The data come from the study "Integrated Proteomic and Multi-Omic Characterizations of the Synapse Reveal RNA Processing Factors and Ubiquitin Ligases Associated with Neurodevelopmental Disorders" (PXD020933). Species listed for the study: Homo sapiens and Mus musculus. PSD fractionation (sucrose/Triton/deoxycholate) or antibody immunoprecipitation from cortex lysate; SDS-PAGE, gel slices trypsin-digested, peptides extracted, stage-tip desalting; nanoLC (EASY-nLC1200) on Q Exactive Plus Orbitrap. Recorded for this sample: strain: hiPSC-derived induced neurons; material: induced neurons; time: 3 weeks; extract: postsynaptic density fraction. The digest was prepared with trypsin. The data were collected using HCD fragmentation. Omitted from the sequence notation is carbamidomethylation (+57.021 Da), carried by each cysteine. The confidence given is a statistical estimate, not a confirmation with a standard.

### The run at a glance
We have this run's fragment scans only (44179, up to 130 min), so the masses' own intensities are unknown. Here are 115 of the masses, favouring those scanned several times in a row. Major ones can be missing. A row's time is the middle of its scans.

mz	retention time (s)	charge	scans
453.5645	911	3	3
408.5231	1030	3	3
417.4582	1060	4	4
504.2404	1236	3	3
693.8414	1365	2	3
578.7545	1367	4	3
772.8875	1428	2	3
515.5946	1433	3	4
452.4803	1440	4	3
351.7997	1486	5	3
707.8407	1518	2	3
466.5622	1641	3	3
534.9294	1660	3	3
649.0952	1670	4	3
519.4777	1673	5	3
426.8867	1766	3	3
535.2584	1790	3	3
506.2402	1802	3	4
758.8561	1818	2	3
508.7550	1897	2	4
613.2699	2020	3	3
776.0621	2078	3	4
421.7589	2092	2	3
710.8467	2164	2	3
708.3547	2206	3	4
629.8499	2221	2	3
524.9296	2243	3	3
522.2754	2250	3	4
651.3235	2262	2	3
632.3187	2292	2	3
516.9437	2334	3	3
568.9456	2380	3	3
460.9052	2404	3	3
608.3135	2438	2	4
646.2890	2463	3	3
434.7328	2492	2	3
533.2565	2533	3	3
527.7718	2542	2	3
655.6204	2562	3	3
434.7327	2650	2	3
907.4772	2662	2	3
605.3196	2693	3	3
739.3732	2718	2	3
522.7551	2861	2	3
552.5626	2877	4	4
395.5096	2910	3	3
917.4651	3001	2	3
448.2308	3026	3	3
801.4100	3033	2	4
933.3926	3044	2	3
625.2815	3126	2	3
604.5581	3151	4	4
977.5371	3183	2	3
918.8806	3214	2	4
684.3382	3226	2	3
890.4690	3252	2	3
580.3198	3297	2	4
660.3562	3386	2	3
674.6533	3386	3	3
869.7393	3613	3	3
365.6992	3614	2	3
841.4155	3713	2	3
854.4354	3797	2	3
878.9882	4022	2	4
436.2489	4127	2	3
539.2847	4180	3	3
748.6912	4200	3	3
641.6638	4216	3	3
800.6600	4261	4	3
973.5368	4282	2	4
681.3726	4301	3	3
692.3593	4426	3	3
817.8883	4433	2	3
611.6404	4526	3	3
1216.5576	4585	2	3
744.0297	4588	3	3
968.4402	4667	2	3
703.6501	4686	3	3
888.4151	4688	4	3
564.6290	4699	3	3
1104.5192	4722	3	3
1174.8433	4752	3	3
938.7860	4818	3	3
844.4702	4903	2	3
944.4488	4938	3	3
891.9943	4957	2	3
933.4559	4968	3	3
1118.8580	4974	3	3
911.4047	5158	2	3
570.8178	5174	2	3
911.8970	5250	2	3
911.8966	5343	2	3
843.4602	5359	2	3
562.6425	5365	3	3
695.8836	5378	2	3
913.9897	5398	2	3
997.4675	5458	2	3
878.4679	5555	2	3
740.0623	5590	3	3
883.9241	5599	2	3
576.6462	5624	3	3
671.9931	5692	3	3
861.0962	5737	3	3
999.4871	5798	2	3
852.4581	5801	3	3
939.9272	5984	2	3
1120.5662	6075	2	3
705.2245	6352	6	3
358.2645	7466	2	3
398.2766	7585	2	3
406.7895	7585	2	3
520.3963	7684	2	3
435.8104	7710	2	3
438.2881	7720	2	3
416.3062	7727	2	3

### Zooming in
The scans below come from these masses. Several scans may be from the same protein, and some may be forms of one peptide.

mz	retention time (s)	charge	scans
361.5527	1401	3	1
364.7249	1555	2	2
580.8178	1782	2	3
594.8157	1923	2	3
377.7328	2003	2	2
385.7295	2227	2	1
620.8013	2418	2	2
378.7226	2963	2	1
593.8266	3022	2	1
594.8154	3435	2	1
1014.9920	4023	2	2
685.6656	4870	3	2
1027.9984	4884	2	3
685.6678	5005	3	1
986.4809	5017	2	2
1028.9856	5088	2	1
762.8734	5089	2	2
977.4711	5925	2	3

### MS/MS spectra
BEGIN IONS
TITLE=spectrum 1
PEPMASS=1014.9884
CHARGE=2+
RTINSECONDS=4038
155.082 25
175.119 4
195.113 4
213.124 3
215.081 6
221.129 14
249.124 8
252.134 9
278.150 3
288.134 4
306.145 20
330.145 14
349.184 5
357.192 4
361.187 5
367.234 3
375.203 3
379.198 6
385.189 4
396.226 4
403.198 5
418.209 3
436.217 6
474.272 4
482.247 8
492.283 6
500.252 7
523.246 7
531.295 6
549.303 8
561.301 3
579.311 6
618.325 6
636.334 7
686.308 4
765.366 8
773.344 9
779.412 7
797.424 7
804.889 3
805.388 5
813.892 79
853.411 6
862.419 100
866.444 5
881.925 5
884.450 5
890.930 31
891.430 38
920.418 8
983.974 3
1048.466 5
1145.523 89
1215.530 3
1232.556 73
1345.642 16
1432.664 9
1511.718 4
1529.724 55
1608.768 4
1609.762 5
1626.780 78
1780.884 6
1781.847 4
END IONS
Matched peaks:
| m/z | ion |
|---|---|
| 175.119 | y1 |
| 349.184 | y3 |
| 436.217 | y4 |
| 523.246 | y5 |
| 686.308 | y6 |
| 773.344 | y7 |
| 920.418 | y8 |
| 1048.466 | y10 |
| 1145.523 | y11 |
| 1232.556 | y12 |
| 1345.642 | y13 |
| 1432.664 | y14 |
| 1529.724 | y15 |
| 765.366 | y15^2 |
| 1626.780 | y16 |
| 813.892 | y16^2 |
| 862.419 | y17^2 |
| 890.930 | y18^2 |
| 249.124 | b2 |
| 306.145 | b3 |
| 403.198 | b4 |
| 500.252 | b5 |
| 797.424 | b8 |
| 884.450 | b9 |
| 418.209 | y4-H2O |
| 1215.530 | y12-NH3 |
| 1511.718 | y15-H2O |
| 1608.768 | y16-H2O |
| 1609.762 | y16-NH3 |
| 804.889 | y16-H2O^2 |
| 853.411 | y17-H2O^2 |
| 881.925 | y18-H2O^2 |
| 288.134 | b3-H2O |
| 385.189 | b4-H2O |
| 779.412 | b8-H2O |
| 866.444 | b9-H2O |
| 221.129 | a2 |
| 278.150 | a3 |
| 375.203 | a4 |
| 155.082 | int GP |
| 195.113 | int PP |
| 252.134 | int GPP |
| 379.198 | int PPPS |
| 492.283 | int PPPSL |
| 579.311 | int PPPSLS |
| 805.388 | y16-H2O^2+i |
| 891.430 | y18^2+i |
First choice: TFGPPPSLSPGAFSYSSSSR
Confidence: 0.99

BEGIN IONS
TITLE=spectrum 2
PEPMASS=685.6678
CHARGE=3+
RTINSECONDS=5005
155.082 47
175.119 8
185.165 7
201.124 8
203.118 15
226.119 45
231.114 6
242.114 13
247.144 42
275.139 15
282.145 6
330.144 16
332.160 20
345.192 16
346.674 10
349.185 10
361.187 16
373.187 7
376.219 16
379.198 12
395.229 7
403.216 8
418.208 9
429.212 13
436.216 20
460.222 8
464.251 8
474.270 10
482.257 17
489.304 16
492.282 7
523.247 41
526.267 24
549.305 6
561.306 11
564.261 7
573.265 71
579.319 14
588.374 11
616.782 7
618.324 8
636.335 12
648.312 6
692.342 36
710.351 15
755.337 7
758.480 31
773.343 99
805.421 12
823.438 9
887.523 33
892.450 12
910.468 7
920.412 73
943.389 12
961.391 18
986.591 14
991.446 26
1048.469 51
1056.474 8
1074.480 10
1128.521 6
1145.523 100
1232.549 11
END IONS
Against scan 1, this peptide measures about 26.02 Da heavier. Recurring here: scan 1's y3, y4, y5, y7, y8, y10, y11 and y12. Moved by the same mass: scan 1's b2 to 275.139, b3 to 332.160, b4 to 429.212, b5 to 526.267, b8 to 823.438.
Matched peaks:
| m/z | ion |
|---|---|
| 175.119 | y1 |
| 349.185 | y3 |
| 436.216 | y4 |
| 523.247 | y5 |
| 773.343 | y7 |
| 920.412 | y8 |
| 991.446 | y9 |
| 1048.469 | y10 |
| 1145.523 | y11 |
| 573.265 | y11^2 |
| 1232.549 | y12 |
| 616.782 | y12^2 |
| 275.139 | b2 |
| 332.160 | b3 |
| 429.212 | b4 |
| 526.267 | b5 |
| 710.351 | b7 |
| 823.438 | b8 |
| 910.468 | b9 |
| 418.208 | y4-H2O |
| 755.337 | y7-H2O |
| 564.261 | y11-H2O^2 |
| 692.342 | b7-H2O |
| 805.421 | b8-H2O |
| 892.450 | b9-H2O |
| 247.144 | a2 |
| 155.082 | int GP |
| 201.124 | int SL |
| 226.119 | int PGA |
| 242.114 | int SPG |
| 282.145 | int PPS |
| 373.187 | int PGAF |
| 379.198 | int PPPS |
| 395.229 | int PPSL |
| 460.222 | int PGAFS |
| 492.282 | int PPPSL |
| 579.319 | int PPPSLS |
First choice: (+26.02)-TFGPPPSLSPGAFSYSSSSR
Confidence: 0.80

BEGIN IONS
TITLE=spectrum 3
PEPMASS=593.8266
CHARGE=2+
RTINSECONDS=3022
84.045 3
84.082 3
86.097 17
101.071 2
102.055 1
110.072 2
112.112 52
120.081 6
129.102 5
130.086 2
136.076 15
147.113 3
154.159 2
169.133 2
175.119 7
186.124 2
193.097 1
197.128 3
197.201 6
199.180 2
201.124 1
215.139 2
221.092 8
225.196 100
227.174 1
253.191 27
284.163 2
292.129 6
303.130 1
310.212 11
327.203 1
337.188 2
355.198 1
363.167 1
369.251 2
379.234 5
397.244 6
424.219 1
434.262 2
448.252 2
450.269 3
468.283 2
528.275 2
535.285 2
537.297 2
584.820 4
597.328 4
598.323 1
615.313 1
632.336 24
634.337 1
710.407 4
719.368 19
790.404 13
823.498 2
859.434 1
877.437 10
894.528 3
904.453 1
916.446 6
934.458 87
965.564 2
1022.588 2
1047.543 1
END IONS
Matched peaks:
| m/z | ion |
|---|---|
| 175.119 | y1 |
| 448.252 | y4 |
| 535.285 | y5 |
| 632.336 | y6 |
| 719.368 | y7 |
| 790.404 | y8 |
| 877.437 | y9 |
| 934.458 | y10 |
| 1047.543 | y11 |
| 253.191 | b2 |
| 310.212 | b3 |
| 397.244 | b4 |
| 468.283 | b5 |
| 615.313 | y6-NH3 |
| 859.434 | y9-H2O |
| 916.446 | y10-H2O |
| 379.234 | b4-H2O |
| 450.269 | b5-H2O |
| 112.112 | a1 |
| 225.196 | a2 |
| 369.251 | a4 |
| 584.820 | precursor-H2O^2 |
| 303.130 | int GSAS |
| 86.097 | imm L/I |
First choice: (+26.02)-LLGSASPSSSVR
Confidence: 0.85

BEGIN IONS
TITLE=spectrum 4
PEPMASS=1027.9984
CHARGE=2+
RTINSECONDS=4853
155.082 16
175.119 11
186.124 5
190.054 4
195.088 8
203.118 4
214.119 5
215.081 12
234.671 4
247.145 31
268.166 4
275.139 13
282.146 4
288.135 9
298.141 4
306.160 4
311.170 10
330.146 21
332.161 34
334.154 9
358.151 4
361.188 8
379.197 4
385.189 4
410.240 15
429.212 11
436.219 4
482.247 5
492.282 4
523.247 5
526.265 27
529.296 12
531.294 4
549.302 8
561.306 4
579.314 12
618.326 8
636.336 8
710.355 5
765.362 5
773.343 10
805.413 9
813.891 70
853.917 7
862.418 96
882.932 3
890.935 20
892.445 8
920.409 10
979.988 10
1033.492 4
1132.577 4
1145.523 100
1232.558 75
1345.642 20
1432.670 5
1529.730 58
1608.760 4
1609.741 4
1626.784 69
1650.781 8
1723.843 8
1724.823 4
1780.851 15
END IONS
Compared with scan 1, this peptide measures about 26.02 Da heavier. Shared peaks include that scan's y13, y14, y15, y15^2, y16, y16^2, y17^2 and y18^2. Shifted by that mass: scan 1's b2 to 275.139, b3 to 332.161, b4 to 429.212, b5 to 526.265.
Matched peaks:
| m/z | ion |
|---|---|
| 175.119 | y1 |
| 436.219 | y4 |
| 523.247 | y5 |
| 773.343 | y7 |
| 920.409 | y8 |
| 1145.523 | y11 |
| 1232.558 | y12 |
| 1345.642 | y13 |
| 1432.670 | y14 |
| 1529.730 | y15 |
| 765.362 | y15^2 |
| 1626.784 | y16 |
| 813.891 | y16^2 |
| 1723.843 | y17 |
| 862.418 | y17^2 |
| 1780.851 | y18 |
| 890.935 | y18^2 |
| 275.139 | b2 |
| 332.161 | b3 |
| 429.212 | b4 |
| 526.265 | b5 |
| 710.355 | b7 |
| 1608.760 | y16-H2O |
| 1609.741 | y16-NH3 |
| 853.917 | y17-NH3^2 |
| 805.413 | b8-H2O |
| 892.445 | b9-H2O |
| 247.145 | a2 |
| 155.082 | int GP |
| 282.146 | int PPS |
| 379.197 | int PPPS |
| 492.282 | int PPPSL |
| 579.314 | int PPPSLS |
First choice: (+26.02)-TFGPPPSLSPGAFSYSSSSR
Confidence: 0.75

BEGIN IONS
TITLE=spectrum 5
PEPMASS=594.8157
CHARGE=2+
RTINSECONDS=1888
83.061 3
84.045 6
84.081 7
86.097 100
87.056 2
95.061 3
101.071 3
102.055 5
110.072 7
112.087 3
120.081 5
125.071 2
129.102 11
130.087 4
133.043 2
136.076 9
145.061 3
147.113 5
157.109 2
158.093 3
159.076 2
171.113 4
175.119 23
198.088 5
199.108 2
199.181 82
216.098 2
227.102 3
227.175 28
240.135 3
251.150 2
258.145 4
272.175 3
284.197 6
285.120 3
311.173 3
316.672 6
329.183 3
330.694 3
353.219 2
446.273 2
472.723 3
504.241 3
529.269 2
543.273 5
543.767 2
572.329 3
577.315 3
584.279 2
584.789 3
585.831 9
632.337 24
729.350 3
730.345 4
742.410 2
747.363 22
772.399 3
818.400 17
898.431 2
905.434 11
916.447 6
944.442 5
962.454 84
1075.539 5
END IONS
Matched peaks:
| m/z | ion |
|---|---|
| 175.119 | y1 |
| 632.337 | y6 |
| 316.672 | y6^2 |
| 747.363 | y7 |
| 818.400 | y8 |
| 905.434 | y9 |
| 962.454 | y10 |
| 1075.539 | y11 |
| 227.175 | b2 |
| 284.197 | b3 |
| 157.109 | y1-H2O |
| 158.093 | y1-NH3 |
| 729.350 | y7-H2O |
| 944.442 | y10-H2O |
| 472.723 | y10-H2O^2 |
| 529.269 | y11-H2O^2 |
| 353.219 | b4-H2O |
| 199.181 | a2 |
| 145.061 | int GS |
| 159.076 | int SA |
| 171.113 | int LG |
| 198.088 | int GSA-H2O |
| 216.098 | int GSA |
| 240.135 | int LGS-H2O |
| 258.145 | int LGS |
| 329.183 | int LGSA |
| 86.097 | imm L/I |
| 112.087 | imm R-NH3 |
First choice: LLGSAS(+27.99)PSSSVR
Confidence: 0.90

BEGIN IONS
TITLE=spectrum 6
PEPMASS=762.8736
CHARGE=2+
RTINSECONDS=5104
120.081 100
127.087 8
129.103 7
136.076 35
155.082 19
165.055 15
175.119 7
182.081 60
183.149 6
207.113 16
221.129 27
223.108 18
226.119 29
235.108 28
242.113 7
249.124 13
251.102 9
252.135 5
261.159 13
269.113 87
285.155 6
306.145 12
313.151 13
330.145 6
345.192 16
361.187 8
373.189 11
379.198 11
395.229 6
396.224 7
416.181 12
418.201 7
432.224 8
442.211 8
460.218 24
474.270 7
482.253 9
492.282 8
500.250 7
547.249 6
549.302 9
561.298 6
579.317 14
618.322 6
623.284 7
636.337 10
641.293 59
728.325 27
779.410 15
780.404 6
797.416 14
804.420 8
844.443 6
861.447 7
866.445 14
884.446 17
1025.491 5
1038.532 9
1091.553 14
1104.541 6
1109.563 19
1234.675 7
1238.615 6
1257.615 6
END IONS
Against scan 1, this peptide measures about 504.23 Da lighter. Shared peaks include that scan's b2, b3, b5, b8 and b9. Moved by the same mass: that scan's y6 to 182.081 (y1 here), y7 to 269.113 (y2 here), y8 to 416.181 (y3 here), y11 to 641.293 (y6 here), y12 to 728.325 (y7 here).
Matched peaks:
| m/z | ion |
|---|---|
| 182.081 | y1 |
| 269.113 | y2 |
| 416.181 | y3 |
| 641.293 | y6 |
| 728.325 | y7 |
| 1025.491 | y10 |
| 249.124 | b2 |
| 306.145 | b3 |
| 500.250 | b5 |
| 797.416 | b8 |
| 884.446 | b9 |
| 1038.532 | b11 |
| 1109.563 | b12 |
| 251.102 | y2-H2O |
| 623.284 | y6-H2O |
| 1104.541 | y11-H2O |
| 779.410 | b8-H2O |
| 866.445 | b9-H2O |
| 1091.553 | b12-H2O |
| 1238.615 | b13-H2O |
| 221.129 | a2 |
| 127.087 | int GP-CO |
| 155.082 | int GP |
| 207.113 | int FS-CO |
| 226.119 | int PGA |
| 235.108 | int FS |
| 242.113 | int SPG |
| 252.135 | int GPP |
| 313.151 | int SPGA |
| 373.189 | int PGAF |
| 379.198 | int PPPS |
| 395.229 | int PPSL |
| 460.218 | int PGAFS |
| 492.282 | int PPPSL |
| 579.317 | int PPPSLS |
| 120.081 | imm F |
| 136.076 | imm Y |
First choice: TFGPPPSLSPGAFSY
Confidence: 0.99

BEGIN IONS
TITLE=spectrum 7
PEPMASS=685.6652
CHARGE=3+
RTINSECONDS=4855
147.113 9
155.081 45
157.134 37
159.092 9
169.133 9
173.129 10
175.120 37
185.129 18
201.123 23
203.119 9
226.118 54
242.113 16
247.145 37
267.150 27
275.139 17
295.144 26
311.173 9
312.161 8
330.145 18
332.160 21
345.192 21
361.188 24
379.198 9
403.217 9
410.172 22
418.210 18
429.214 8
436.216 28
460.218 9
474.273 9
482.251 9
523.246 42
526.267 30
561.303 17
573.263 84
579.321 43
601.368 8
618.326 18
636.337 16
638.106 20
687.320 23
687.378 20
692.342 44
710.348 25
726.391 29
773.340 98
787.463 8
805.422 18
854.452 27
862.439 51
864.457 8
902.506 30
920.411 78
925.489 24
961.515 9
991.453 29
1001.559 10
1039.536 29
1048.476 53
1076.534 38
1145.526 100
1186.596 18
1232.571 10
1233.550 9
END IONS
Against scan 1, this peptide measures about 26.01 Da heavier. The peaks in common include that scan's y1, y4, y5, y7, y8, y10, y11 and y12. Moved by the same mass: scan 1's b2 to 275.139, b3 to 332.160, b4 to 429.214, b5 to 526.267.
Matched peaks:
| m/z | ion |
|---|---|
| 175.120 | y1 |
| 436.216 | y4 |
| 523.246 | y5 |
| 773.340 | y7 |
| 920.411 | y8 |
| 991.453 | y9 |
| 1048.476 | y10 |
| 1145.526 | y11 |
| 573.263 | y11^2 |
| 1232.571 | y12 |
| 275.139 | b2 |
| 332.160 | b3 |
| 429.214 | b4 |
| 526.267 | b5 |
| 710.348 | b7 |
| 418.210 | y4-H2O |
| 692.342 | b7-H2O |
| 805.422 | b8-H2O |
| 247.145 | a2 |
| 155.081 | int GP |
| 173.129 | int SL-CO |
| 201.123 | int SL |
| 226.118 | int PGA |
| 242.113 | int SPG |
| 379.198 | int PPPS |
| 460.218 | int PGAFS |
First choice: (+26.02)-TFGPPPSLSPGAFSYSSSSR
Confidence: 0.85

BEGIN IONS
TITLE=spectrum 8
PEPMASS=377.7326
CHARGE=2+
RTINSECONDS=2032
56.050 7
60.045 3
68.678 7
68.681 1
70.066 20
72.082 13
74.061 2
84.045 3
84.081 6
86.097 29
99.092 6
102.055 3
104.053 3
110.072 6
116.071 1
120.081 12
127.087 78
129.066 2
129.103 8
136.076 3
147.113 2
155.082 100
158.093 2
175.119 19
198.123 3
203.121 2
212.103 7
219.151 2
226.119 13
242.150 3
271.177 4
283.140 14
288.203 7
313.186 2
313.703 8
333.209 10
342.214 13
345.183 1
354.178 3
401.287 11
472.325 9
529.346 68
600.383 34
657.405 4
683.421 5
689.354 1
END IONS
Matched peaks:
| m/z | ion |
|---|---|
| 175.119 | y1 |
| 288.203 | y2 |
| 401.287 | y3 |
| 472.325 | y4 |
| 529.346 | y5 |
| 600.383 | y6 |
| 657.405 | y7 |
| 155.082 | b2 |
| 226.119 | b3 |
| 283.140 | b4 |
| 354.178 | b5 |
| 158.093 | y1-NH3 |
| 271.177 | y2-NH3 |
| 70.066 | a1 |
| 127.087 | a2 |
| 198.123 | a3 |
| 129.066 | int GA |
| 242.150 | int GAL |
| 313.186 | int AGAL |
| 86.097 | imm L/I |
First choice: (+26.02)-AGAGALLR
Confidence: 0.85

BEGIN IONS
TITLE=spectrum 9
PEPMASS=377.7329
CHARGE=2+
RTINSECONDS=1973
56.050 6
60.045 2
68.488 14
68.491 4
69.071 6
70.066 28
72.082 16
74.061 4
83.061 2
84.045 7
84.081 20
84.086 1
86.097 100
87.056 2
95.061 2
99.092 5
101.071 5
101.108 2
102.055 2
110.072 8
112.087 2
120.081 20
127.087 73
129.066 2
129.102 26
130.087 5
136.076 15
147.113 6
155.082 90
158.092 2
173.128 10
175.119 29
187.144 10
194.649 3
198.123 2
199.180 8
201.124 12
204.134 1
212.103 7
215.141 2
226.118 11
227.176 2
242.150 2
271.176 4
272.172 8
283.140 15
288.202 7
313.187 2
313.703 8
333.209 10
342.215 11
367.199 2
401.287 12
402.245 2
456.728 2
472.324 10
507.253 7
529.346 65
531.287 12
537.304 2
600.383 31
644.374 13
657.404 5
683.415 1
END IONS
Same precursor as scan 8. The peaks in common include scan 8's b4, y1, y2, y3, y4, y5, y6 and y7.
Matched peaks:
| m/z | ion |
|---|---|
| 175.119 | y1 |
| 288.202 | y2 |
| 401.287 | y3 |
| 472.324 | y4 |
| 529.346 | y5 |
| 600.383 | y6 |
| 657.404 | y7 |
| 155.082 | b2 |
| 226.118 | b3 |
| 283.140 | b4 |
| 158.092 | y1-NH3 |
| 271.176 | y2-NH3 |
| 70.066 | a1 |
| 127.087 | a2 |
| 198.123 | a3 |
| 101.071 | int GA-CO |
| 129.066 | int GA |
| 199.180 | int LL-CO |
| 227.176 | int LL |
| 242.150 | int GAL |
| 313.187 | int AGAL |
| 86.097 | imm L/I |
| 112.087 | imm R-NH3 |
First choice: (+26.02)-AGAGALLR
Confidence: 0.85

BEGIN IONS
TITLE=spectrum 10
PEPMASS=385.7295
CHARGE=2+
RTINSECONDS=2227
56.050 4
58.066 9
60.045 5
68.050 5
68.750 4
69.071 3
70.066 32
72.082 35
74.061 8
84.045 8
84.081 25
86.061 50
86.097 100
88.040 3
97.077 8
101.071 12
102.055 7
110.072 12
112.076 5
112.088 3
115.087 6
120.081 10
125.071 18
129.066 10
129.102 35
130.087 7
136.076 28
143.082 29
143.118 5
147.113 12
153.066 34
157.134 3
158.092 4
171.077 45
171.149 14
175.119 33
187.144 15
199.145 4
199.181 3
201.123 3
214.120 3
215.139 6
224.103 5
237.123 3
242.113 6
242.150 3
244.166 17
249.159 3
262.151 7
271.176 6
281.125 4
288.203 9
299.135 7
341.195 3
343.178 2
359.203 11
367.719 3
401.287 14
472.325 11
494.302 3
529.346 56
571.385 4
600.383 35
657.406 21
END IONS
Compared with scan 9, the neutral mass is about 15.99 Da heavier. The peaks in common include that scan's y1, y2, y3, y4, y5, y6 and y7. Shifted by that mass: scan 9's b2 to 171.077, b3 to 242.113, b4 to 299.135.
Matched peaks:
| m/z | ion |
|---|---|
| 175.119 | y1 |
| 288.203 | y2 |
| 401.287 | y3 |
| 472.325 | y4 |
| 529.346 | y5 |
| 600.383 | y6 |
| 657.406 | y7 |
| 171.077 | b2 |
| 242.113 | b3 |
| 299.135 | b4 |
| 158.092 | y1-NH3 |
| 271.176 | y2-NH3 |
| 153.066 | b2-H2O |
| 224.103 | b3-H2O |
| 281.125 | b4-H2O |
| 86.061 | a1 |
| 143.082 | a2 |
| 214.120 | a3 |
| 101.071 | int GA-CO |
| 129.066 | int GA |
| 242.150 | int GAL |
| 86.097 | imm L/I |
| 112.088 | imm R-NH3 |
First choice: (+42.01)-AGAGALLR
Confidence: 0.85

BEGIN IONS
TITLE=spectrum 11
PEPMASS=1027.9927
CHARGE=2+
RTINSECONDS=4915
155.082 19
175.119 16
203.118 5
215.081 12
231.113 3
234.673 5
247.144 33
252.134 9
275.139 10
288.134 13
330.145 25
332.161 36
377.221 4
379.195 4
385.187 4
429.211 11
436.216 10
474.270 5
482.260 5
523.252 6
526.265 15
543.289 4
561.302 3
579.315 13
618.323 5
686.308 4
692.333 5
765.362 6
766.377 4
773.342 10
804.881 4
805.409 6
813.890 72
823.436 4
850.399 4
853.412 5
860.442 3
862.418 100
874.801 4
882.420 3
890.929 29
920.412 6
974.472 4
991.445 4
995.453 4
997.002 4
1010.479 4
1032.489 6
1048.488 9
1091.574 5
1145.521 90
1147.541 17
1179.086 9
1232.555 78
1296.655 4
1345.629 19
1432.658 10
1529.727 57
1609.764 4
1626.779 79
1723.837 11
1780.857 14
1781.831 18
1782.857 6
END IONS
The same neutral mass as scan 7, at another charge. Recurring here: scan 7's y1, y4, y5, y7, y8, y9, y11 and y12.
Matched peaks:
| m/z | ion |
|---|---|
| 175.119 | y1 |
| 436.216 | y4 |
| 523.252 | y5 |
| 686.308 | y6 |
| 773.342 | y7 |
| 920.412 | y8 |
| 991.445 | y9 |
| 1145.521 | y11 |
| 1232.555 | y12 |
| 1345.629 | y13 |
| 1432.658 | y14 |
| 1529.727 | y15 |
| 765.362 | y15^2 |
| 1626.779 | y16 |
| 813.890 | y16^2 |
| 1723.837 | y17 |
| 862.418 | y17^2 |
| 1780.857 | y18 |
| 890.929 | y18^2 |
| 275.139 | b2 |
| 332.161 | b3 |
| 429.211 | b4 |
| 526.265 | b5 |
| 823.436 | b8 |
| 1609.764 | y16-NH3 |
| 804.881 | y16-H2O^2 |
| 853.412 | y17-H2O^2 |
| 882.420 | y18-NH3^2 |
| 692.333 | b7-H2O |
| 247.144 | a2 |
| 155.082 | int GP |
| 252.134 | int GPP |
| 379.195 | int PPPS |
| 482.260 | int PPSLS |
| 579.315 | int PPPSLS |
First choice: (+26.02)-TFGPPPSLSPGAFSYSSSSR
Confidence: 0.85

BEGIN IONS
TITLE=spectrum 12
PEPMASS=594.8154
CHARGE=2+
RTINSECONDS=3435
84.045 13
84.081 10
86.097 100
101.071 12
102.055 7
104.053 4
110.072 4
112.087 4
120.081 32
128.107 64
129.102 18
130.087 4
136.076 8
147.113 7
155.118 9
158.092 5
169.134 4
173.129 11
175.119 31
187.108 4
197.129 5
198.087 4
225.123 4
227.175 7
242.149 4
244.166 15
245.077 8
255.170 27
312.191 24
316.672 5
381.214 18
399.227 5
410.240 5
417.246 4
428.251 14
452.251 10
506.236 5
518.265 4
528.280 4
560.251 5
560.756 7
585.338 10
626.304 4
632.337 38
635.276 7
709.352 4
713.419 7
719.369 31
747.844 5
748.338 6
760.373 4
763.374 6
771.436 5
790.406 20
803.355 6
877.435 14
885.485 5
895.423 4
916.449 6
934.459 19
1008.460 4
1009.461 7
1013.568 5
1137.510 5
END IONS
Same precursor as scan 5, but 26 min later. A modification may sit on another residue here, which would move the fragments between the two sites. The peaks in common include scan 5's y1, y6 and y6^2.
Matched peaks:
| m/z | ion |
|---|---|
| 175.119 | y1 |
| 632.337 | y6 |
| 316.672 | y6^2 |
| 719.369 | y7 |
| 790.406 | y8 |
| 877.435 | y9 |
| 934.459 | y10 |
| 255.170 | b2 |
| 312.191 | b3 |
| 399.227 | b4 |
| 158.092 | y1-NH3 |
| 916.449 | y10-H2O |
| 381.214 | b4-H2O |
| 452.251 | b5-H2O |
| 227.175 | a2 |
| 187.108 | int SV |
| 86.097 | imm L/I |
| 112.087 | imm R-NH3 |
First choice: (+27.99)-LLGSASPSSSVR
Confidence: 0.85

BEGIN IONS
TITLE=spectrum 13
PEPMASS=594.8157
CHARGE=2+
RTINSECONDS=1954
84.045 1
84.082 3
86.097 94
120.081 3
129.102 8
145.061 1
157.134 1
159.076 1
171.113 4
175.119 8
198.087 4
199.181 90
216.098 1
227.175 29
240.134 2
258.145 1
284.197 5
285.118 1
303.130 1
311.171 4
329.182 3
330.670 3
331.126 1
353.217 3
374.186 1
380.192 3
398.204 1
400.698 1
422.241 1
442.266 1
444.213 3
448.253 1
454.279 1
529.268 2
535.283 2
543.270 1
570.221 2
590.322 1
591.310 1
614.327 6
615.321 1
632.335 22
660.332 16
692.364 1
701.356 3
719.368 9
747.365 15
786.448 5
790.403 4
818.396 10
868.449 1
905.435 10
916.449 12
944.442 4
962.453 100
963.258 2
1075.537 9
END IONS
Same precursor as scan 5. Shared peaks include scan 5's b3, y1, y6, y7, y8, y9, y10 and y11.
Matched peaks:
| m/z | ion |
|---|---|
| 175.119 | y1 |
| 448.253 | y4 |
| 535.283 | y5 |
| 632.335 | y6 |
| 747.365 | y7 |
| 374.186 | y7^2 |
| 818.396 | y8 |
| 905.435 | y9 |
| 962.453 | y10 |
| 1075.537 | y11 |
| 227.175 | b2 |
| 284.197 | b3 |
| 442.266 | b5 |
| 614.327 | y6-H2O |
| 400.698 | y8-H2O^2 |
| 444.213 | y9-H2O^2 |
| 944.442 | y10-H2O |
| 529.268 | y11-H2O^2 |
| 353.217 | b4-H2O |
| 199.181 | a2 |
| 145.061 | int GS |
| 159.076 | int SA |
| 171.113 | int LG |
| 198.087 | int GSA-H2O |
| 216.098 | int GSA |
| 240.134 | int LGS-H2O |
| 258.145 | int LGS |
| 329.182 | int LGSA |
| 331.126 | int GSAS(+27.99) |
| 86.097 | imm L/I |
First choice: LLGSAS(+27.99)PSSSVR
Confidence: 0.85

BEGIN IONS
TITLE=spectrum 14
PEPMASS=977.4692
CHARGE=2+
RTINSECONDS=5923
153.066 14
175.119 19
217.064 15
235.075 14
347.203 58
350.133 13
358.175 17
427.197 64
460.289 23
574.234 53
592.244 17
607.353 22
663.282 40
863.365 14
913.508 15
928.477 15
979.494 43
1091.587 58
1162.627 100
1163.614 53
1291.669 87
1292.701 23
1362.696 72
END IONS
Matched peaks:
| m/z | ion |
|---|---|
| 175.119 | y1 |
| 347.203 | y3 |
| 460.289 | y4 |
| 607.353 | y5 |
| 1091.587 | y9 |
| 1162.627 | y10 |
| 1291.669 | y11 |
| 1362.696 | y12 |
| 358.175 | b3 |
| 592.244 | b5 |
| 663.282 | b6 |
| 863.365 | b8 |
| 427.197 | b4-H2O |
| 574.234 | b5-H2O |
| 217.064 | int SM(+15.99)-H2O |
| 235.075 | int SM(+15.99) |
First choice: LD(-18.01)FSM(+15.99)AEALNQEFLATR
Confidence: 0.85

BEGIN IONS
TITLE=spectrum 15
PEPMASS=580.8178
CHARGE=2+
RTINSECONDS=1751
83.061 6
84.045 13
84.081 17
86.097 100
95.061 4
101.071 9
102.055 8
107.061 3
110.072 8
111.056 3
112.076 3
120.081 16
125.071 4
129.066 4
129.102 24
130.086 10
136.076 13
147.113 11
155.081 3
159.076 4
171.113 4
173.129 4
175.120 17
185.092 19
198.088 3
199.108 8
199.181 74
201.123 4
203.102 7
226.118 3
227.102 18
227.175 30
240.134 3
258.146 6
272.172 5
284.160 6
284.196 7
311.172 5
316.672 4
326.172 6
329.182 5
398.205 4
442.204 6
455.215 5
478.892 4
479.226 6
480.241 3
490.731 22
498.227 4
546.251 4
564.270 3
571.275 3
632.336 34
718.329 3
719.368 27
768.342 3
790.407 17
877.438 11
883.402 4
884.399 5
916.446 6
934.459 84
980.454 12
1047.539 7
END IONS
Against scan 3, this peptide measures about 26.02 Da lighter. Recurring here: that scan's y1, y6, y7, y8, y9, y10 and y11. Shifted by that mass: that scan's b2 to 227.175, b3 to 284.196.
Matched peaks:
| m/z | ion |
|---|---|
| 175.120 | y1 |
| 632.336 | y6 |
| 316.672 | y6^2 |
| 719.368 | y7 |
| 790.407 | y8 |
| 877.438 | y9 |
| 934.459 | y10 |
| 1047.539 | y11 |
| 227.175 | b2 |
| 284.196 | b3 |
| 916.446 | y10-H2O |
| 199.181 | a2 |
| 159.076 | int SA |
| 171.113 | int LG |
| 185.092 | int SP |
| 240.134 | int LGS-H2O |
| 258.146 | int LGS |
| 329.182 | int LGSA |
| 86.097 | imm L/I |
First choice: LLGSASPSSSVR
Confidence: 0.99

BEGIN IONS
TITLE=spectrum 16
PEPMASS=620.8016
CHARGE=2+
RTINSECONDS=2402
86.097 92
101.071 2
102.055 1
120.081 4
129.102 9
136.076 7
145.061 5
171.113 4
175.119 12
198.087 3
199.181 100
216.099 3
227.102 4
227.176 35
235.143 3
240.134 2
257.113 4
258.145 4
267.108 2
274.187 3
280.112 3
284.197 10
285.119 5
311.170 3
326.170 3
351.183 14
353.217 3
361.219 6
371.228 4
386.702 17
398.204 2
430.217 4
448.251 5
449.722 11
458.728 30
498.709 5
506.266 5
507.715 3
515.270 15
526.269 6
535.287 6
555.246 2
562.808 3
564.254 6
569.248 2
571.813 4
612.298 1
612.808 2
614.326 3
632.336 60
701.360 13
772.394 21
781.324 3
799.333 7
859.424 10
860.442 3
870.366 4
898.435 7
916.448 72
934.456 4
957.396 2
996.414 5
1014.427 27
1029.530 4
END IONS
Against scan 15, this peptide measures about 79.97 Da heavier. Shared peaks include that scan's b2, b3, y1 and y6. Moved by the same mass: scan 15's y7 to 799.333, y8 to 870.366, y9 to 957.396, y10 to 1014.427.
Matched peaks:
| m/z | ion |
|---|---|
| 175.119 | y1 |
| 274.187 | y2 |
| 361.219 | y3 |
| 448.251 | y4 |
| 535.287 | y5 |
| 632.336 | y6 |
| 799.333 | y7 |
| 870.366 | y8 |
| 957.396 | y9 |
| 1014.427 | y10 |
| 507.715 | y10^2 |
| 564.254 | y11^2 |
| 227.176 | b2 |
| 284.197 | b3 |
| 371.228 | b4 |
| 614.326 | y6-H2O |
| 701.360 | y7-H3PO4 |
| 781.324 | y7-H2O |
| 351.183 | y7-H3PO4^2 |
| 772.394 | y8-H3PO4 |
| 386.702 | y8-H3PO4^2 |
| 859.424 | y9-H3PO4 |
| 430.217 | y9-H3PO4^2 |
| 916.448 | y10-H3PO4 |
| 996.414 | y10-H2O |
| 458.728 | y10-H3PO4^2 |
| 498.709 | y10-H2O^2 |
| 1029.530 | y11-H3PO4 |
| 515.270 | y11-H3PO4^2 |
| 555.246 | y11-H2O^2 |
| 353.217 | b4-H2O |
| 199.181 | a2 |
| 571.813 | precursor-H3PO4^2 |
| 145.061 | int GS |
| 171.113 | int LG |
| 198.087 | int GSA-H2O |
| 216.099 | int GSA |
| 240.134 | int LGS-H2O |
| 258.145 | int LGS |
| 86.097 | imm L/I |
First choice: LLGSAS(+79.97)PSSSVR
Confidence: 0.99

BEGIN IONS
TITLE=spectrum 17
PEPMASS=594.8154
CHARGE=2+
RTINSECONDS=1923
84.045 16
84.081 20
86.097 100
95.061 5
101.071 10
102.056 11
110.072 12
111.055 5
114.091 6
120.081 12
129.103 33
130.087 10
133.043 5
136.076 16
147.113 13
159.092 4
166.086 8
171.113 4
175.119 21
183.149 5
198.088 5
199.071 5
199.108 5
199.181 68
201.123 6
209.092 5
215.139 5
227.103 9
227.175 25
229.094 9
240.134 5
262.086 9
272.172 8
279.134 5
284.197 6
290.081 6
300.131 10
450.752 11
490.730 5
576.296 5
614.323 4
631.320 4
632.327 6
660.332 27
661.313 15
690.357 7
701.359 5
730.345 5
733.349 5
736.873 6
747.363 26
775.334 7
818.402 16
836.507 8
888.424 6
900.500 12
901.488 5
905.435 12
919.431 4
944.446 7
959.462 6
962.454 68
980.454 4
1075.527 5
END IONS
Matched peaks:
| m/z | ion |
|---|---|
| 175.119 | y1 |
| 660.332 | y6 |
| 747.363 | y7 |
| 818.402 | y8 |
| 905.435 | y9 |
| 962.454 | y10 |
| 227.175 | b2 |
| 284.197 | b3 |
| 944.446 | y10-H2O |
| 199.181 | a2 |
| 171.113 | int LG |
| 86.097 | imm L/I |
First choice: LLGSASPS(+27.99)SSVR
Confidence: 0.30
Competing matches: LLGSASPSS(+27.99)SVR (0.30); LLGSASPSSS(+27.99)VR (0.30)

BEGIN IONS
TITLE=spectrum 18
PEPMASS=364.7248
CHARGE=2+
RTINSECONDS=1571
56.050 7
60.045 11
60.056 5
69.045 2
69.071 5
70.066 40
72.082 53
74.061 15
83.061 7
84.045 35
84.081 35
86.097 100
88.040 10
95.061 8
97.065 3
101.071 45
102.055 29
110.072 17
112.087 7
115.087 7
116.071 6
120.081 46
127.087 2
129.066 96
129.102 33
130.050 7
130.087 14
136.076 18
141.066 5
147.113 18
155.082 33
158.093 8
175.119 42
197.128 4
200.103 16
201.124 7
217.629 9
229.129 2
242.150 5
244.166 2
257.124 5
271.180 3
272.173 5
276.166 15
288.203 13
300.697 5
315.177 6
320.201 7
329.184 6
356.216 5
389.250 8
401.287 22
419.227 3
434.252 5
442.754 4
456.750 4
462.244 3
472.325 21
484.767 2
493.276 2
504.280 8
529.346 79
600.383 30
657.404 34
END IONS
Relative to scan 8, the neutral mass is about 26.02 Da lighter. Recurring here: that scan's y1, y2, y3, y4, y5, y6 and y7. Moved by the same mass: that scan's b2 to 129.066, b3 to 200.103, b4 to 257.124.
Matched peaks:
| m/z | ion |
|---|---|
| 175.119 | y1 |
| 288.203 | y2 |
| 401.287 | y3 |
| 472.325 | y4 |
| 529.346 | y5 |
| 600.383 | y6 |
| 300.697 | y6^2 |
| 657.404 | y7 |
| 129.066 | b2 |
| 200.103 | b3 |
| 257.124 | b4 |
| 158.093 | y1-NH3 |
| 271.180 | y2-NH3 |
| 101.071 | a2 |
| 229.129 | a4 |
| 242.150 | int GAL |
| 86.097 | imm L/I |
| 112.087 | imm R-NH3 |
First choice: AGAGALLR
Confidence: 0.99

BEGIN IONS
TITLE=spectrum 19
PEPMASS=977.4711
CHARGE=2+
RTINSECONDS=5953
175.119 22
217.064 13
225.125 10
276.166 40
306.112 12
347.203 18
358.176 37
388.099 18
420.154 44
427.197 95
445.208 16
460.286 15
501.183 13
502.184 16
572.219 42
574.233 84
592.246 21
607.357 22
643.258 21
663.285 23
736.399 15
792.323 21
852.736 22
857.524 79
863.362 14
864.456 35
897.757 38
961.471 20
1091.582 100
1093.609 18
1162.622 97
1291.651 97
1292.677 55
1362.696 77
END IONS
The same precursor as scan 14. Recurring here: scan 14's y1, y3, y4, y5, y9, y10, y11 and y12.
Matched peaks:
| m/z | ion |
|---|---|
| 175.119 | y1 |
| 276.166 | y2 |
| 347.203 | y3 |
| 460.286 | y4 |
| 607.357 | y5 |
| 736.399 | y6 |
| 864.456 | y7 |
| 1091.582 | y9 |
| 1162.622 | y10 |
| 1291.651 | y11 |
| 1362.696 | y12 |
| 358.176 | b3 |
| 445.208 | b4 |
| 592.246 | b5 |
| 663.285 | b6 |
| 792.323 | b7 |
| 863.362 | b8 |
| 961.471 | y8-NH3 |
| 427.197 | b4-H2O |
| 574.233 | b5-H2O |
| 306.112 | int SM(+15.99)A |
First choice: LD(-18.01)FSM(+15.99)AEALNQEFLATR
Confidence: 0.85

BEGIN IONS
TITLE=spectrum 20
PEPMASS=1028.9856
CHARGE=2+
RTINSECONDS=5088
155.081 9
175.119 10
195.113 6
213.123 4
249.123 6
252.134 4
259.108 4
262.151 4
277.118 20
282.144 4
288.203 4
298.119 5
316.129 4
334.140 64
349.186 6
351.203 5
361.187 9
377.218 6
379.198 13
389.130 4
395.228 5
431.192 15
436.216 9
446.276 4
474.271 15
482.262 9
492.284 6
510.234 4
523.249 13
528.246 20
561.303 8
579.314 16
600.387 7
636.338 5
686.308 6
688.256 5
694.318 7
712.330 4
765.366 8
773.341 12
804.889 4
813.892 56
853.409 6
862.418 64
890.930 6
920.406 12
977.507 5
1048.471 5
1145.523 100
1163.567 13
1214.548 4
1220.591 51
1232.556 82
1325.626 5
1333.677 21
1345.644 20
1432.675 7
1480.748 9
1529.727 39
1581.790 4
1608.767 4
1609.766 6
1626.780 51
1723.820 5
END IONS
Relative to scan 1, the neutral mass is about 27.99 Da heavier. Shared peaks include that scan's y13, y14, y15, y15^2, y16, y16^2, y17^2 and y18^2. Shifted by that mass: that scan's b2 to 277.118, b3 to 334.140, b4 to 431.192, b5 to 528.246.
Matched peaks:
| m/z | ion |
|---|---|
| 175.119 | y1 |
| 262.151 | y2 |
| 349.186 | y3 |
| 436.216 | y4 |
| 523.249 | y5 |
| 686.308 | y6 |
| 773.341 | y7 |
| 920.406 | y8 |
| 1048.471 | y10 |
| 1145.523 | y11 |
| 1232.556 | y12 |
| 1345.644 | y13 |
| 1432.675 | y14 |
| 1529.727 | y15 |
| 765.366 | y15^2 |
| 1626.780 | y16 |
| 813.892 | y16^2 |
| 1723.820 | y17 |
| 862.418 | y17^2 |
| 890.930 | y18^2 |
| 277.118 | b2 |
| 334.140 | b3 |
| 431.192 | b4 |
| 528.246 | b5 |
| 712.330 | b7 |
| 1214.548 | y12-H2O |
| 1608.767 | y16-H2O |
| 1609.766 | y16-NH3 |
| 804.889 | y16-H2O^2 |
| 853.409 | y17-H2O^2 |
| 259.108 | b2-H2O |
| 316.129 | b3-H2O |
| 510.234 | b5-H2O |
| 694.318 | b7-H2O |
| 249.123 | a2 |
| 155.081 | int GP |
| 195.113 | int PP |
| 252.134 | int GPP |
| 282.144 | int PPS |
| 379.198 | int PPPS |
| 395.228 | int PPSL |
| 482.262 | int PPSLS |
| 492.284 | int PPPSL |
| 579.314 | int PPPSLS |
First choice: (+27.99)-TFGPPPSLSPGAFSYSSSSR
Confidence: 0.80
Competing matches: T(+27.99)FGPPPSLSPGAFSYSSSSR (0.10)

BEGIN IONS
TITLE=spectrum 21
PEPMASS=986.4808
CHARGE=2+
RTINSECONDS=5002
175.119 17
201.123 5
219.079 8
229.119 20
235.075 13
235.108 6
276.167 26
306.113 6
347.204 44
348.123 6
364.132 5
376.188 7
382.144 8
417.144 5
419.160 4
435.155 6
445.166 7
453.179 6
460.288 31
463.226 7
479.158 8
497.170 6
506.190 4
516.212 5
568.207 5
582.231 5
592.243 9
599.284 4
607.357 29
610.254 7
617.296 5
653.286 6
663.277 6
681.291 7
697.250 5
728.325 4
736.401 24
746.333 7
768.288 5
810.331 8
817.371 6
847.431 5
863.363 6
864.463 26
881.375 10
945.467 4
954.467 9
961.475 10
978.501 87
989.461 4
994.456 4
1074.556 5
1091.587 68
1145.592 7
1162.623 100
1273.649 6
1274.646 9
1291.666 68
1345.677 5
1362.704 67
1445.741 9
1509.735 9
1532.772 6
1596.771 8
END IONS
Relative to scan 19, this peptide measures about 18.02 Da heavier. The peaks in common include that scan's y4, y5, y6, y7, y9, y10, y11 and y12. Moved by the same mass: scan 19's b3 to 376.188, b5 to 610.254, b6 to 681.291, b7 to 810.331, b8 to 881.375.
Matched peaks:
| m/z | ion |
|---|---|
| 175.119 | y1 |
| 276.167 | y2 |
| 347.204 | y3 |
| 460.288 | y4 |
| 607.357 | y5 |
| 736.401 | y6 |
| 864.463 | y7 |
| 978.501 | y8 |
| 1091.587 | y9 |
| 1162.623 | y10 |
| 1291.666 | y11 |
| 1362.704 | y12 |
| 1509.735 | y13 |
| 1596.771 | y14 |
| 229.119 | b2 |
| 376.188 | b3 |
| 610.254 | b5 |
| 681.291 | b6 |
| 810.331 | b7 |
| 881.375 | b8 |
| 994.456 | b9 |
| 847.431 | y7-NH3 |
| 961.475 | y8-NH3 |
| 1074.556 | y9-NH3 |
| 1145.592 | y10-NH3 |
| 1273.649 | y11-H2O |
| 1274.646 | y11-NH3 |
| 1345.677 | y12-NH3 |
| 1445.741 | y13-CH4SO |
| 1532.772 | y14-CH4SO |
| 592.243 | b5-H2O |
| 617.296 | b6-CH4SO |
| 663.277 | b6-H2O |
| 746.333 | b7-CH4SO |
| 817.371 | b8-CH4SO |
| 863.363 | b8-H2O |
| 201.123 | a2 |
| 219.079 | int M(+15.99)A |
| 235.075 | int SM(+15.99) |
| 235.108 | int FS |
| 306.113 | int SM(+15.99)A |
| 348.123 | int M(+15.99)AE |
| 364.132 | int FSM(+15.99)-H2O |
| 382.144 | int FSM(+15.99) |
| 419.160 | int M(+15.99)AEA |
| 435.155 | int SM(+15.99)AE |
| 453.179 | int FSM(+15.99)A |
| 497.170 | int DFSM(+15.99) |
First choice: LDFSM(+15.99)AEALNQEFLATR
Confidence: 0.99

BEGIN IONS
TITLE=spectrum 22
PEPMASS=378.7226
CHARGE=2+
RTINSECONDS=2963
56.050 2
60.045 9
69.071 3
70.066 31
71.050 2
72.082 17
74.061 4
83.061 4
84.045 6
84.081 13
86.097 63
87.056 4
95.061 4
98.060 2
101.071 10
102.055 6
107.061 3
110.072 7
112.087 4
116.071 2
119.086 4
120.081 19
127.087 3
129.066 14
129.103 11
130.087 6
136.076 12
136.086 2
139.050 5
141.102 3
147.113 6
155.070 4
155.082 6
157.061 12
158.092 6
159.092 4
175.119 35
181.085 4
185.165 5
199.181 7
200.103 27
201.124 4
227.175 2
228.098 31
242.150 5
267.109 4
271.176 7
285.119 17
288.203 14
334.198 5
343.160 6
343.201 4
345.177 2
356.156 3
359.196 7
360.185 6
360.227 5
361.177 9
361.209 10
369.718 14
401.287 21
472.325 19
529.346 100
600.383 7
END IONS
Against scan 18, this peptide measures about 28.00 Da heavier. Recurring here: scan 18's y1, y2, y3, y4, y5 and y6. Shifted by that mass: scan 18's b2 to 157.061, b3 to 228.098, b4 to 285.119.
Matched peaks:
| m/z | ion |
|---|---|
| 175.119 | y1 |
| 288.203 | y2 |
| 401.287 | y3 |
| 472.325 | y4 |
| 529.346 | y5 |
| 600.383 | y6 |
| 157.061 | b2 |
| 228.098 | b3 |
| 285.119 | b4 |
| 356.156 | b5 |
| 158.092 | y1-NH3 |
| 271.176 | y2-NH3 |
| 139.050 | b2-H2O |
| 267.109 | b4-H2O |
| 129.066 | a2 |
| 200.103 | a3 |
| 369.718 | precursor-H2O^2 |
| 199.181 | int LL-CO |
| 227.175 | int LL |
| 242.150 | int GAL |
| 86.097 | imm L/I |
| 112.087 | imm R-NH3 |
First choice: (+27.99)-AGAGALLR
Confidence: 0.90

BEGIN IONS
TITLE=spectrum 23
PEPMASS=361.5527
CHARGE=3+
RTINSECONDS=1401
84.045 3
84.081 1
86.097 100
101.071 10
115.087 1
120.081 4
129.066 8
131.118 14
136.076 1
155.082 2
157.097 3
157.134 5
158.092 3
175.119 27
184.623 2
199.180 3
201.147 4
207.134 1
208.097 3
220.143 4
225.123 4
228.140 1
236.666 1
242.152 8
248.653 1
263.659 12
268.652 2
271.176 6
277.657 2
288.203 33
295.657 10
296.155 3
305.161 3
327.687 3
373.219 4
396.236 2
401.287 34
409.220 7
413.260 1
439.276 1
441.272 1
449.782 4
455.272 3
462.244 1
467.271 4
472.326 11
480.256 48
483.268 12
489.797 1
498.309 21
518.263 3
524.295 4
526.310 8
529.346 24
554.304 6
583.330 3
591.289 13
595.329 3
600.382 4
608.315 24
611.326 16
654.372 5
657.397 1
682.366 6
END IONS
Relative to scan 18, this peptide measures about 354.20 Da heavier. Shared peaks include scan 18's y1, y2, y3, y4, y5 and y6. Moved by the same mass: that scan's b2 to 483.268 (b5 here), b3 to 554.304 (b6 here), b4 to 611.326 (b7 here).
Matched peaks:
| m/z | ion |
|---|---|
| 175.119 | y1 |
| 288.203 | y2 |
| 401.287 | y3 |
| 201.147 | y3^2 |
| 472.326 | y4 |
| 236.666 | y4^2 |
| 529.346 | y5 |
| 600.382 | y6 |
| 449.782 | y9^2 |
| 498.309 | y10^2 |
| 483.268 | b5 |
| 554.304 | b6 |
| 277.657 | b6^2 |
| 611.326 | b7 |
| 682.366 | b8 |
| 158.092 | y1-NH3 |
| 271.176 | y2-NH3 |
| 441.272 | y9-NH3^2 |
| 489.797 | y10-NH3^2 |
| 409.220 | b4-NH3 |
| 268.652 | b6-H2O^2 |
| 157.097 | a2 |
| 455.272 | a5 |
| 526.310 | a6 |
| 583.330 | a7 |
| 654.372 | a8 |
| 101.071 | int AG-CO |
| 129.066 | int AG |
| 242.152 | int GAL |
| 396.236 | int PR(+14.02)AG |
| 467.271 | int PR(+14.02)AGA |
| 524.295 | int PR(+14.02)AGAG |
| 86.097 | imm L/I |
First choice: SPR(+14.02)AGAGALLR
Confidence: 0.85

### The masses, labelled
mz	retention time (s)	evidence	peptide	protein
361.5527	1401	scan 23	SPR(+14.02)AGAGALLR	PRPH
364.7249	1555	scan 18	AGAGALLR	PRPH
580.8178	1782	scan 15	LLGSASPSSSVR	PRPH
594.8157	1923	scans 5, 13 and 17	LLGSAS(+27.99)PSSSVR	PRPH
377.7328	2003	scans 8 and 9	(+26.02)-AGAGALLR	PRPH
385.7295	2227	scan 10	(+42.01)-AGAGALLR	PRPH
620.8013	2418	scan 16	LLGSAS(+79.97)PSSSVR	PRPH
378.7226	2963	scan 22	(+27.99)-AGAGALLR	PRPH
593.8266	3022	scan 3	(+26.02)-LLGSASPSSSVR	PRPH
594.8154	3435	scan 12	(+27.99)-LLGSASPSSSVR	PRPH
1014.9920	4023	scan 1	TFGPPPSLSPGAFSYSSSSR	PRPH
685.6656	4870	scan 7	(+26.02)-TFGPPPSLSPGAFSYSSSSR	PRPH
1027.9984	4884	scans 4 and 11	(+26.02)-TFGPPPSLSPGAFSYSSSSR	PRPH
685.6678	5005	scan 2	(+26.02)-TFGPPPSLSPGAFSYSSSSR (uncertain)	PRPH, if the peptide is right
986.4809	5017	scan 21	LDFSM(+15.99)AEALNQEFLATR	PRPH
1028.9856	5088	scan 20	(+27.99)-TFGPPPSLSPGAFSYSSSSR (site uncertain)	PRPH
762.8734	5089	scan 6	TFGPPPSLSPGAFSY	PRPH
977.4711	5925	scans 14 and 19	LD(-18.01)FSM(+15.99)AEALNQEFLATR	PRPH

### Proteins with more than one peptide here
- Scans 1, 3, 5, 6, 7, 8, 9, 10, 11, 12, 13, 14, 15, 16, 17, 18, 19, 20, 21, 22 and 23: 6 peptides of Peripherin (PRPH, P41219). These scans cover residues 20-39, 45-56, 62-72 and 78-94 of its 470 residues. Scans 2 and 4 may belong here too.